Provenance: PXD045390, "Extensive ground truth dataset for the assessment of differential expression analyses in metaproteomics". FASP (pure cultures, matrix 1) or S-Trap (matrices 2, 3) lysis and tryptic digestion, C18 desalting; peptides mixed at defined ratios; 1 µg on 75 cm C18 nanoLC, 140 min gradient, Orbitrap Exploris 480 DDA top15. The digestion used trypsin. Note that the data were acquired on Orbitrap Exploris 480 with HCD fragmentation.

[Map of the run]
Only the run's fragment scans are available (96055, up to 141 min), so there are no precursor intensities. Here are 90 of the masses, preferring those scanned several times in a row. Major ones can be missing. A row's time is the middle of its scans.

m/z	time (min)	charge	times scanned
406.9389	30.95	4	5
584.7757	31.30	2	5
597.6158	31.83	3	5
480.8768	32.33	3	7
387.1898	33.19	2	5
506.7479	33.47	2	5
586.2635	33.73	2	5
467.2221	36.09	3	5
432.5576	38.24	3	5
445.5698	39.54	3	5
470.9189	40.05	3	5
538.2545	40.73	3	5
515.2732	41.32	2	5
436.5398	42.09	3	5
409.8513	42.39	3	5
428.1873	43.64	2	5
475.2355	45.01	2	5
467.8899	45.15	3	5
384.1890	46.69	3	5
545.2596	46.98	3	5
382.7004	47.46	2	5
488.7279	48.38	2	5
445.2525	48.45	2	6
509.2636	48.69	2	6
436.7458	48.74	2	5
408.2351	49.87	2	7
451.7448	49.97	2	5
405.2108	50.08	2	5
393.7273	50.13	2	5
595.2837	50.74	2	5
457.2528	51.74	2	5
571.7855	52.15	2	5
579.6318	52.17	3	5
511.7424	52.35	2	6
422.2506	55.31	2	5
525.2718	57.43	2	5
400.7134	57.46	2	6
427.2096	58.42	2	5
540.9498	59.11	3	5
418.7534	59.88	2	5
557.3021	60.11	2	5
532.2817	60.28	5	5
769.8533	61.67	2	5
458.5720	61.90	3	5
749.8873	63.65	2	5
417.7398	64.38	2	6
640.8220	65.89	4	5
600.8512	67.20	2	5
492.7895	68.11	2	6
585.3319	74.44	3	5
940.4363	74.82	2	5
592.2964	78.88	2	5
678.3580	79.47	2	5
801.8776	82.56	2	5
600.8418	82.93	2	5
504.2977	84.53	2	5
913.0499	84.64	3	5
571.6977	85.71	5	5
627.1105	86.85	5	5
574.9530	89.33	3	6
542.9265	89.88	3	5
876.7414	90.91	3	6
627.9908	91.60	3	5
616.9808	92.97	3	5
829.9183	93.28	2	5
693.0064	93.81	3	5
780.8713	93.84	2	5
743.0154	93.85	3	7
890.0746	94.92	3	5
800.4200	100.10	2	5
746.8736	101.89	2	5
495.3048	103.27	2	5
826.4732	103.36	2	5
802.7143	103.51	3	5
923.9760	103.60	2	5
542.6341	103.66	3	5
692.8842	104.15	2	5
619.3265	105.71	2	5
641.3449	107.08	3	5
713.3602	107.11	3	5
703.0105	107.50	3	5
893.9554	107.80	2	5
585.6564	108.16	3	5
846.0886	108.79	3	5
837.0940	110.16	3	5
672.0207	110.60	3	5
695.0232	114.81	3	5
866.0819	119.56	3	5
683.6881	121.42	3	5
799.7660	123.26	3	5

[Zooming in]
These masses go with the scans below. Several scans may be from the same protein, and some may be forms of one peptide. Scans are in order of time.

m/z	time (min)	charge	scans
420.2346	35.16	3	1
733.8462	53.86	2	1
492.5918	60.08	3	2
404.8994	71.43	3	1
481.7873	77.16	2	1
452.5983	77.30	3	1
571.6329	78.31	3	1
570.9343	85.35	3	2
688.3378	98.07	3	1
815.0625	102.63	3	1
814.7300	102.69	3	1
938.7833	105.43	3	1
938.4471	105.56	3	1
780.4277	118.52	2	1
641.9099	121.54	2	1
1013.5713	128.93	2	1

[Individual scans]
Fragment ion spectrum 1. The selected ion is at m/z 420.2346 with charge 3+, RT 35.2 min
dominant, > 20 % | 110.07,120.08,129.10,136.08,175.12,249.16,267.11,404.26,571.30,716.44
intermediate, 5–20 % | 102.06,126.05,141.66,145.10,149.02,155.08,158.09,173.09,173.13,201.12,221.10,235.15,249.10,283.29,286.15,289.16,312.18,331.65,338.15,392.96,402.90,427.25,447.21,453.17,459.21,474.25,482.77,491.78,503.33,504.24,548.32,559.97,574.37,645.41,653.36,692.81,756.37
Best hit: YIEHAAAVTKR
Conf.: confident
Protein: Peptidase (pRL100383, Q1M7C3, Rhizobium johnstonii)
Peak identities: 175.12 y1; 404.26 y3; 503.33 y4; 574.37 y5; 645.41 y6; 716.44 y7; 427.25 y8^2+; 491.78 y9^2+; 548.32 y10^2+; 756.37 b7; 158.09 y1-17; 482.77 y9-18^2+; 249.16 a2; 173.13 internal VT-28; 201.12 internal VT; 249.10 internal EH-18; 267.11 internal EH; 338.15 internal EHA; 102.06 imm. E; 110.07 imm. H; 136.08 imm. Y

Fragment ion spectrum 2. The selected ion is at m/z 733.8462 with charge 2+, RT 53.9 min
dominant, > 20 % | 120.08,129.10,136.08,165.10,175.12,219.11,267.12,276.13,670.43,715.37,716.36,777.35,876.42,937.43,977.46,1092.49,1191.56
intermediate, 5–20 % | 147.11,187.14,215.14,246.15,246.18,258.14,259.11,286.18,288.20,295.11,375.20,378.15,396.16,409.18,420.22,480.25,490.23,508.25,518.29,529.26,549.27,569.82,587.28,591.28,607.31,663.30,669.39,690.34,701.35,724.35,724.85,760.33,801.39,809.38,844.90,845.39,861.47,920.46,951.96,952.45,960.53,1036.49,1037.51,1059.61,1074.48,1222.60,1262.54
Best hit: FQVDTVNNESSAR
Conf.: confident
Protein: PD-(D/E)XK endonuclease-like domain-containing protein (RL0027, Q1MND0, Rhizobium johnstonii)
Peak identities: 175.12 y1; 246.15 y2; 420.22 y4; 549.27 y5; 663.30 y6; 777.35 y7; 876.42 y8; 977.46 y9; 1092.49 y10; 1191.56 y11; 276.13 b2; 375.20 b3; 490.23 b4; 591.28 b5; 690.34 b6; 1074.48 y10-18; 587.28 y11-18^2+; 259.11 b2-17; 120.08 imm. F

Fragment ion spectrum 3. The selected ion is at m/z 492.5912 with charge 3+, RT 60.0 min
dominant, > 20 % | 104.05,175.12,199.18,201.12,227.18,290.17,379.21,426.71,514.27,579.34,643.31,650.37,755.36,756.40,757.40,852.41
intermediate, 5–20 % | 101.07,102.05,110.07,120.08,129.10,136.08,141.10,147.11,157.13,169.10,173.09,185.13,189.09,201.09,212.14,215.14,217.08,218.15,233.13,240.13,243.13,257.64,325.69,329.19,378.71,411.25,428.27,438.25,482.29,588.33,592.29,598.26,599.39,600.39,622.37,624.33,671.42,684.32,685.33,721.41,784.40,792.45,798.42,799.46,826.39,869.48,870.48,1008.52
Best hit: ALSPEAADAAYGLAR
Conf.: doubtful
Protein: a variant or close relative of PD-(D/E)XK endonuclease-like domain-containing protein (RL0027, Q1MND0, Rhizobium johnstonii), if the peptide is right
Peak identities: 175.12 y1; 579.34 y5; 290.17 y5^2+; 650.37 y6; 325.69 y6^2+; 721.41 y7; 185.13 b2; 755.36 b8; 826.39 b9; 157.13 a2; 136.08 imm. Y

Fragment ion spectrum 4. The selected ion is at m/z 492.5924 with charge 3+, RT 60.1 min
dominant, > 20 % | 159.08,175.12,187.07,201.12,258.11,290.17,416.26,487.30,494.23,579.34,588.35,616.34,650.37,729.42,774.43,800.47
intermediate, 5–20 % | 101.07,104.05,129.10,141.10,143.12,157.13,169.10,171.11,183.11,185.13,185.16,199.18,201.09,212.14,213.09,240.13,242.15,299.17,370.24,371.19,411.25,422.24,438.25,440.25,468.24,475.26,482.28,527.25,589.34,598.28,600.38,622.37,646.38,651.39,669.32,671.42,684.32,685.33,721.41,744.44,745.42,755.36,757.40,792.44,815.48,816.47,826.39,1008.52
Best hit: ALSPEAADAAYGLAR
Conf.: tentative
Protein: a variant or close relative of PD-(D/E)XK endonuclease-like domain-containing protein (RL0027, Q1MND0, Rhizobium johnstonii), if the peptide is right
Peak identities: 175.12 y1; 416.26 y4; 579.34 y5; 290.17 y5^2+; 650.37 y6; 721.41 y7; 185.13 b2; 755.36 b8; 826.39 b9; 157.13 a2; 242.15 internal GLA; 258.11 internal AAD

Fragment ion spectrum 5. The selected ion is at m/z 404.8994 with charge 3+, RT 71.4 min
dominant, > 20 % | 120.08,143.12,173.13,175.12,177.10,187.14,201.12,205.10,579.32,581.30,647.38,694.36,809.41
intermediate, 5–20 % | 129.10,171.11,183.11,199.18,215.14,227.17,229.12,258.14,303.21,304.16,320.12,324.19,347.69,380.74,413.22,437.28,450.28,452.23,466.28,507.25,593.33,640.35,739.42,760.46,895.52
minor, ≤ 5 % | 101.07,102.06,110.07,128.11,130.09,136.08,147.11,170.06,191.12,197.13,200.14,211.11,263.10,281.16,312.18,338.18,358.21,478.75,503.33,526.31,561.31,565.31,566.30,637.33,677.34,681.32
Best hit: VAFGVVNLTHR
Conf.: confident
Protein: Peptidase (pRL100383, Q1M7C3, Rhizobium johnstonii)
Peak identities: 175.12 y1; 312.18 y2; 413.22 y3; 526.31 y4; 640.35 y5; 739.42 y6; 895.52 y8; 171.11 b2; 143.12 a2; 110.07 imm. H; 120.08 imm. F
Looks chimeric with: SLGFDIDYRK (3+), giving 147.11 y1; 201.12 b2; 258.14 b3; 303.21 y2; 466.28 y3; 581.30 y4; 809.41 y6

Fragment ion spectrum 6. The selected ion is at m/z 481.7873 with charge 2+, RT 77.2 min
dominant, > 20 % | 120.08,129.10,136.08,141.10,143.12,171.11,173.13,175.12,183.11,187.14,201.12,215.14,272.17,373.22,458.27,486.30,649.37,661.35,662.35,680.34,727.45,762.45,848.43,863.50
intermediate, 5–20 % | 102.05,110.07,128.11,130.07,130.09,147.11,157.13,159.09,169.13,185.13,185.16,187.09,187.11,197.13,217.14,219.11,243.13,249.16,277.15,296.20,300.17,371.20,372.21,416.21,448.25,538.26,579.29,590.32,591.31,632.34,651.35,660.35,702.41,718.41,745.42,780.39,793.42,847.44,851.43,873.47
Best hit: VTIYLPTR
Conf.: confident
Protein: PD-(D/E)XK endonuclease-like domain-containing protein (RL0027, Q1MND0, Rhizobium johnstonii)
Peak identities: 175.12 y1; 373.22 y3; 486.30 y4; 649.37 y5; 762.45 y6; 863.50 y7; 201.12 b2; 632.34 y5-17; 745.42 y6-17; 183.11 b2-18; 296.20 b3-18; 173.13 a2; 136.08 imm. Y
Looks chimeric with: GLLTMVSSR (2+), giving 171.11 b2; 448.25 y4; 579.29 y5; 680.34 y6; 793.42 y7

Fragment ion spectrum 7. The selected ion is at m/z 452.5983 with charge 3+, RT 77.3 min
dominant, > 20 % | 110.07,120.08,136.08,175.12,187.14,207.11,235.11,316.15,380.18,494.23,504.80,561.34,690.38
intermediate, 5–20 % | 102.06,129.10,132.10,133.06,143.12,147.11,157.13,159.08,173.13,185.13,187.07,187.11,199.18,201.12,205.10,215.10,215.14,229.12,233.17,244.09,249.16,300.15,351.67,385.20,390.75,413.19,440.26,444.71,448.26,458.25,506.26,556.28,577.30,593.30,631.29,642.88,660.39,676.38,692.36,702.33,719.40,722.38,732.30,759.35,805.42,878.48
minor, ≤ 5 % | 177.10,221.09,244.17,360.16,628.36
Best hit: AYILDAIRPAPR
Conf.: confident
Protein: Peptidase (pRL100383, Q1M7C3, Rhizobium johnstonii)
Peak identities: 175.12 y1; 440.26 y4; 390.75 y7^2+; 448.26 y8^2+; 504.80 y9^2+; 561.34 y10^2+; 642.88 y11^2+; 235.11 b2; 878.48 y8-17; 207.11 a2; 300.15 internal LDA; 136.08 imm. Y

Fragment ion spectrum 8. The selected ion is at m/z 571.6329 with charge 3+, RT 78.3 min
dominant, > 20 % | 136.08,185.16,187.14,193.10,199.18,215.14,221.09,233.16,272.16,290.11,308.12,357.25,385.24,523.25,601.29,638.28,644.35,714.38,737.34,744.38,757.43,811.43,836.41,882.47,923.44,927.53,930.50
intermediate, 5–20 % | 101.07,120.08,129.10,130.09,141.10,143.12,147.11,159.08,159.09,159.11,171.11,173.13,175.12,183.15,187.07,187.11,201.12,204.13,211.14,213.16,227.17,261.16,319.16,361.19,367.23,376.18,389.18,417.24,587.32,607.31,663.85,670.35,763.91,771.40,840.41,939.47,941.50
Best hit: ADVTLLDRPEADLER
Conf.: fairly confident
Protein: PD-(D/E)XK endonuclease-like domain-containing protein (RL0027, Q1MND0, Rhizobium johnstonii)
Peak identities: 175.12 y1; 417.24 y3; 607.31 y10^2+; 663.85 y11^2+; 714.38 y12^2+; 763.91 y13^2+; 187.07 b2; 159.08 a2
Looks chimeric with: TIGIIGGGQLGR (2+), giving 215.14 b2; 272.16 b3; 385.24 b4; 587.32 y6; 644.35 y7; 757.43 y8; 927.53 y10

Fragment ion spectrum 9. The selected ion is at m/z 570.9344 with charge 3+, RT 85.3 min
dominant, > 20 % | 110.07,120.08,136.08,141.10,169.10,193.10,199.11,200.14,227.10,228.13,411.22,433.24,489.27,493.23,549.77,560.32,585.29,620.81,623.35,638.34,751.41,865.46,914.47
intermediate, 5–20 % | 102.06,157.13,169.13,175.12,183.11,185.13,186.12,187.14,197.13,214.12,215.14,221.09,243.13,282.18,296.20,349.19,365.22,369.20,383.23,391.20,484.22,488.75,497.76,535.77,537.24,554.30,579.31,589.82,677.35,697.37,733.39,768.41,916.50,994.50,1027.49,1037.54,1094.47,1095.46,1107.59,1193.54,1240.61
Best hit: not identified
Several fragments fit a peptide of similar m/z: NVGHEPHVDLAALPEPALEPAHAGSGIR (5+), giving 175.12 y1; 214.12 b2; 489.27 y5; 560.32 y6; 697.37 y7; 768.41 y8; 865.46 y9; 994.50 y10; 1107.59 y11; 1240.61 b12

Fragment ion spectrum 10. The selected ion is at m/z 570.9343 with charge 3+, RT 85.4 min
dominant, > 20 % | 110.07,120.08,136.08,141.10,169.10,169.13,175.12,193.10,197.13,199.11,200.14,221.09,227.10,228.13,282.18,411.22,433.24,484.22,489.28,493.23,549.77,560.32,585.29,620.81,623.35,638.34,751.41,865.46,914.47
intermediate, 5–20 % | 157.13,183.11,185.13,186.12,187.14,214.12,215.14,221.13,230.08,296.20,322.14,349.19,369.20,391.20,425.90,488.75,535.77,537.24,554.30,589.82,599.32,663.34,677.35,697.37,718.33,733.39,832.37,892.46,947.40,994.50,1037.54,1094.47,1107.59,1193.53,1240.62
Best hit: no reliable match
Several fragments fit a peptide of similar m/z: NVGHEPHVDLAALPEPALEPAHAGSGIR (5+), giving 175.12 y1; 214.12 b2; 489.28 y5; 537.24 b5; 560.32 y6; 697.37 y7; 865.46 y9; 994.50 y10; 1107.59 y11

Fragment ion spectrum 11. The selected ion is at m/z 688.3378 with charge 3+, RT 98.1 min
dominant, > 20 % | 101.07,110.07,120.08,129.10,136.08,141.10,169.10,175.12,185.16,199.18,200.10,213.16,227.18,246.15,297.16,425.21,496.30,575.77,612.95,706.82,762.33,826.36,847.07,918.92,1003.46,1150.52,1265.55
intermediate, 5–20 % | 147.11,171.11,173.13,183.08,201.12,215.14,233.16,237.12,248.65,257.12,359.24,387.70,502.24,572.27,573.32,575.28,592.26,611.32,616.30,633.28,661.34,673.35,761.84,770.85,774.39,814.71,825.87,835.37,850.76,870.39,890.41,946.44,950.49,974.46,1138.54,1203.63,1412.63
Best hit: LIPAQQFDFGGDYDHLAR
Conf.: confident
Protein: PD-(D/E)XK endonuclease-like domain-containing protein (RL0027, Q1MND0, Rhizobium johnstonii)
Peak identities: 175.12 y1; 246.15 y2; 359.24 y3; 496.30 y4; 248.65 y4^2+; 611.32 y5; 774.39 y6; 387.70 y6^2+; 946.44 y8; 1003.46 y9; 502.24 y9^2+; 1150.52 y10; 575.77 y10^2+; 1265.55 y11; 633.28 y11^2+; 1412.63 y12; 706.82 y12^2+; 770.85 y13^2+; 870.39 y15^2+; 918.92 y16^2+; 612.95 y16^3+; 227.18 b2; 761.84 y13-18^2+; 762.33 y13-17^2+; 825.87 y14-18^2+; 826.36 y14-17^2+; 199.18 a2; 141.10 internal PA-28; 169.10 internal PA; 200.10 internal AQ; 257.12 internal QQ; 297.16 internal PAQ; 425.21 internal PAQQ; 101.07 imm. Q; 110.07 imm. H; 120.08 imm. F; 136.08 imm. Y

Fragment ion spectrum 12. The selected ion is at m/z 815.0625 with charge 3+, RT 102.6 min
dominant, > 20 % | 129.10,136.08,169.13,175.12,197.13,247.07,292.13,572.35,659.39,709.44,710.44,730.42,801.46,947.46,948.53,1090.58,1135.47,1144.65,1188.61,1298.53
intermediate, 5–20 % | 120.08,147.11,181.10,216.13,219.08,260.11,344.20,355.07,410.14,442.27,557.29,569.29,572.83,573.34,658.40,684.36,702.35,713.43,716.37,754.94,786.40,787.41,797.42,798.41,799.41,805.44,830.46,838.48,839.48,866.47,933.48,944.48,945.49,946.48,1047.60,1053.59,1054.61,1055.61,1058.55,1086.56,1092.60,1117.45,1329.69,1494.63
Best hit: DGTC(cam)LRDESTYPVFAASGIAGVR picked at isotope +1
Conf.: fairly confident
Protein: Peptidase (pRL100383, Q1M7C3, Rhizobium johnstonii)
Peak identities: 175.12 y1; 572.35 y6; 659.39 y7; 730.42 y8; 801.46 y9; 948.53 y10; 1047.60 y11; 1144.65 y12; 572.83 y12^2+; 1135.47 b10; 1298.53 b11; 1494.63 b13; 1117.45 b10-18; 344.20 internal PVF; 120.08 imm. F; 136.08 imm. Y

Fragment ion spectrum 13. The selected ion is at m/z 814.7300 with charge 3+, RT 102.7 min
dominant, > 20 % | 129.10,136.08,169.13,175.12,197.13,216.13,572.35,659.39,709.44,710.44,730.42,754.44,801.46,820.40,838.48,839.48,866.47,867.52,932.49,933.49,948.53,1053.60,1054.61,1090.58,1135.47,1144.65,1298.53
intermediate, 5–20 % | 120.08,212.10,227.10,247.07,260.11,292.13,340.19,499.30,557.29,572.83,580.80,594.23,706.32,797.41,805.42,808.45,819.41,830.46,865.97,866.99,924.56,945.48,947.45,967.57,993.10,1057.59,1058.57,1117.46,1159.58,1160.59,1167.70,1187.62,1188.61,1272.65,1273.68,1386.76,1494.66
Best hit: DGTC(cam)LRDESTYPVFAASGIAGVR
Conf.: fairly confident
Protein: Peptidase (pRL100383, Q1M7C3, Rhizobium johnstonii)
Peak identities: 175.12 y1; 572.35 y6; 659.39 y7; 730.42 y8; 801.46 y9; 948.53 y10; 1144.65 y12; 572.83 y12^2+; 1135.47 b10; 1298.53 b11; 1494.66 b13; 1117.46 b10-18; 120.08 imm. F; 136.08 imm. Y

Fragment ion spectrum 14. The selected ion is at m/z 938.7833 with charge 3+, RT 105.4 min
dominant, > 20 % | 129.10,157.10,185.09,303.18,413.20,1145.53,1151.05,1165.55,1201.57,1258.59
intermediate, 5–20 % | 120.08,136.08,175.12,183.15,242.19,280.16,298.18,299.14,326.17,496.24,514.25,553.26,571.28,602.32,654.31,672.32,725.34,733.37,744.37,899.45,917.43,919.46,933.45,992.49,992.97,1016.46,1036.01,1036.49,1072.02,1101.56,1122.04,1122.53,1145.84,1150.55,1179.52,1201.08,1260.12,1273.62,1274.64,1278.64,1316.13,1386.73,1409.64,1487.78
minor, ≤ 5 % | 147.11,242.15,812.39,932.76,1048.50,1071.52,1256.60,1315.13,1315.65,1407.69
Best hit: SPLDTGTASGEYFTLKPDAEMAIDQR picked at isotope +1
Conf.: confident
Protein: Peptidase (pRL100383, Q1M7C3, Rhizobium johnstonii)
Peak identities: 175.12 y1; 303.18 y2; 602.32 y5; 733.37 y6; 933.45 y8; 1145.53 y10; 1273.62 y11; 1386.73 y12; 1487.78 y13; 744.37 y13^2+; 899.45 y15^2+; 992.49 y17^2+; 1036.01 y18^2+; 1071.52 y19^2+; 1122.04 y20^2+; 1150.55 y21^2+; 1201.08 y22^2+; 1258.59 y23^2+; 1315.13 y24^2+; 185.09 b2; 298.18 b3; 413.20 b4; 514.25 b5; 571.28 b6; 672.32 b7; 1016.46 b11; 1179.52 b12; 1256.60 y11-17; 280.16 b3-18; 496.24 b5-18; 553.26 b6-18; 654.31 b7-18; 725.34 b8-18; 812.39 b9-18; 1409.64 b14-18; 157.10 a2; 932.76 precursor-17^3+; 242.19 internal LK; 326.17 internal PLD; 120.08 imm. F; 136.08 imm. Y; 1072.02 y19^2+ M+1; 1151.05 y21^2+ M+1

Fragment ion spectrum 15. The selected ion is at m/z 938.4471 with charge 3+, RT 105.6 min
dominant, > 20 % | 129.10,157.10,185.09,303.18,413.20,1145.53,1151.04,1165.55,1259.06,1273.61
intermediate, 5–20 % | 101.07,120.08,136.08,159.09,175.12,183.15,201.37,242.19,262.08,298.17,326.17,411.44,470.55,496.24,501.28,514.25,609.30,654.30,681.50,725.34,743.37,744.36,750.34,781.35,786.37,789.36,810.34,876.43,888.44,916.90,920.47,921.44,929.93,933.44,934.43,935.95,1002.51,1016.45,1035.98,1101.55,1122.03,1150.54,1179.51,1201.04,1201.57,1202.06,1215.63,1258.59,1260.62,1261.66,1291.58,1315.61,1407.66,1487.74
Best hit: SPLDTGTASGEYFTLKPDAEMAIDQR
Conf.: confident
Protein: Peptidase (pRL100383, Q1M7C3, Rhizobium johnstonii)
Peak identities: 175.12 y1; 303.18 y2; 933.44 y8; 1145.53 y10; 1273.61 y11; 1487.74 y13; 1035.98 y18^2+; 1122.03 y20^2+; 1150.54 y21^2+; 1258.59 y23^2+; 185.09 b2; 298.17 b3; 413.20 b4; 514.25 b5; 743.37 b8; 1016.45 b11; 1179.51 b12; 496.24 b5-18; 654.30 b7-18; 725.34 b8-18; 157.10 a2; 242.19 internal LK; 326.17 internal PLD; 101.07 imm. Q; 120.08 imm. F; 136.08 imm. Y; 1151.04 y21^2+ M+1

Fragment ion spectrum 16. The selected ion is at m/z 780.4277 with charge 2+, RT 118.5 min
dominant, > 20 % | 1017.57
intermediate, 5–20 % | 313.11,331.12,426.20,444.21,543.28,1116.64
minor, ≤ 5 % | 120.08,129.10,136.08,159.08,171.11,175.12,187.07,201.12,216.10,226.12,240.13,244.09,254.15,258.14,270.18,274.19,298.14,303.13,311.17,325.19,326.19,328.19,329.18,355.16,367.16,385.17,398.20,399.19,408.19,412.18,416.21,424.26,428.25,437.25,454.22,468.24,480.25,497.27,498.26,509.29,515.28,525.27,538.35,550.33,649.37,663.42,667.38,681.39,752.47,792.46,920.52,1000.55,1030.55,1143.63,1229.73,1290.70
Best hit: DAGSLVPQELLYVR
Conf.: confident
Protein: PD-(D/E)XK endonuclease-like domain-containing protein (RL0027, Q1MND0, Rhizobium johnstonii)
Peak identities: 175.12 y1; 274.19 y2; 437.25 y3; 550.33 y4; 663.42 y5; 792.46 y6; 920.52 y7; 1017.57 y8; 509.29 y8^2+; 1116.64 y9; 1229.73 y10; 187.07 b2; 244.09 b3; 331.12 b4; 444.21 b5; 543.28 b6; 1000.55 y8-17; 313.11 b4-18; 426.20 b5-18; 525.27 b6-18; 159.08 a2; 216.10 a3; 303.13 a4; 416.21 a5; 515.28 a6; 201.12 internal SL; 226.12 internal PQ; 240.13 internal GSL-18; 258.14 internal GSL; 325.19 internal VPQ; 329.18 internal AGSL; 355.16 internal PQE; 136.08 imm. Y

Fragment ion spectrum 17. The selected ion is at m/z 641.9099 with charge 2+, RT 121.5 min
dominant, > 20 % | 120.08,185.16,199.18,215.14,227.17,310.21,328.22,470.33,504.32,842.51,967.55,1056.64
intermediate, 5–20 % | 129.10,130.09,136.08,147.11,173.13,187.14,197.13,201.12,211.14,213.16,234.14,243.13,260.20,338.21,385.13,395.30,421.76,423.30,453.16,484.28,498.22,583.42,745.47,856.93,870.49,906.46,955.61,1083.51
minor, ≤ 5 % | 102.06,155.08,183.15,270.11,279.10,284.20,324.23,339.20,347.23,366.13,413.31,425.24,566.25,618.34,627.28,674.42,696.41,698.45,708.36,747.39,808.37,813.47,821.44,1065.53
Best hit: ILTIPAGLPFLK
Conf.: confident
Protein: PD-(D/E)XK endonuclease-like domain-containing protein (RL0027, Q1MND0, Rhizobium johnstonii)
Peak identities: 147.11 y1; 260.20 y2; 504.32 y4; 674.42 y6; 842.51 y8; 421.76 y8^2+; 955.61 y9; 1056.64 y10; 227.17 b2; 328.22 b3; 129.10 y1-18; 130.09 y1-17; 310.21 b3-18; 423.30 b4-18; 199.18 a2; 183.15 internal IP-28; 187.14 internal LT-28; 197.13 internal LT-18; 211.14 internal IP; 215.14 internal LT; 339.20 internal IPAG; 120.08 imm. F
Looks chimeric with: ELLSSYDFPGDDIPIIK (3+), giving 243.13 b2; 470.33 y4; 583.42 y5; 698.45 y6; 808.37 b7; 813.47 y7; 870.49 y8; 967.55 y9

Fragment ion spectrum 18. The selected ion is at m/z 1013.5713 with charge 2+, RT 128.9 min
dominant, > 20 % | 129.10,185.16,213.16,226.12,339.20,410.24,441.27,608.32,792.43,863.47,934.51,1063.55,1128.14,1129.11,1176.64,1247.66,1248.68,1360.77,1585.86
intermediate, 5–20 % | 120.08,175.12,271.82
Best hit: VLLDPQLALEAAALSAGAFR
Conf.: confident
Protein: PD-(D/E)XK endonuclease-like domain-containing protein (RL0027, Q1MND0, Rhizobium johnstonii)
Peak identities: 175.12 y1; 608.32 y6; 792.43 y8; 863.47 y9; 934.51 y10; 1063.55 y11; 1176.64 y12; 1247.66 y13; 1360.77 y14; 1585.86 y16; 213.16 b2; 441.27 b4; 185.16 a2; 226.12 internal PQ; 339.20 internal PQL; 410.24 internal PQLA; 120.08 imm. F

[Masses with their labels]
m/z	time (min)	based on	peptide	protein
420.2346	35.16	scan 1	YIEHAAAVTKR	Peptidase (Q1M7C3)
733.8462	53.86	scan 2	FQVDTVNNESSAR	PD-(D/E)XK endonuclease-like domain-containing protein (Q1MND0)
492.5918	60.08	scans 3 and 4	ALSPEAADAAYGLAR (uncertain)	a variant or close relative of PD-(D/E)XK endonuclease-like domain-containing protein (Q1MND0), if the peptide is right
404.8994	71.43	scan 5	VAFGVVNLTHR	Peptidase (Q1M7C3)
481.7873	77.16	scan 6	VTIYLPTR	PD-(D/E)XK endonuclease-like domain-containing protein (Q1MND0)
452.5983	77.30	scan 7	AYILDAIRPAPR	Peptidase (Q1M7C3)
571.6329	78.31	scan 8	ADVTLLDRPEADLER	PD-(D/E)XK endonuclease-like domain-containing protein (Q1MND0)
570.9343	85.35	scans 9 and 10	no label	-
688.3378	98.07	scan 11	LIPAQQFDFGGDYDHLAR	PD-(D/E)XK endonuclease-like domain-containing protein (Q1MND0)
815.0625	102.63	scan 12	DGTC(cam)LRDESTYPVFAASGIAGVR picked at isotope +1	Peptidase (Q1M7C3)
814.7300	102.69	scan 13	DGTC(cam)LRDESTYPVFAASGIAGVR	Peptidase (Q1M7C3)
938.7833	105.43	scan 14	SPLDTGTASGEYFTLKPDAEMAIDQR picked at isotope +1	Peptidase (Q1M7C3)
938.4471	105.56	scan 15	SPLDTGTASGEYFTLKPDAEMAIDQR	Peptidase (Q1M7C3)
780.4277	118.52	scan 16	DAGSLVPQELLYVR	PD-(D/E)XK endonuclease-like domain-containing protein (Q1MND0)
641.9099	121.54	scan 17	ILTIPAGLPFLK	PD-(D/E)XK endonuclease-like domain-containing protein (Q1MND0)
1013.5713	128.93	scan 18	VLLDPQLALEAAALSAGAFR	PD-(D/E)XK endonuclease-like domain-containing protein (Q1MND0)

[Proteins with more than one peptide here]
- Scans 1, 5, 7, 12, 13, 14 and 15: 5 peptides of Peptidase (pRL100383, Q1M7C3, Rhizobium johnstonii). These scans cover residues 50-72, 308-319, 367-392, 447-457 and 546-556 of its 667 residues.
- Scans 2, 6, 8, 11, 16, 17 and 18: 7 peptides of PD-(D/E)XK endonuclease-like domain-containing protein (RL0027, Q1MND0, Rhizobium johnstonii). These scans cover residues 9-20, 48-55, 312-326, 943-976, 983-995 and 1031-1048 of its 1063 residues. Scans 3 and 4 may belong here too.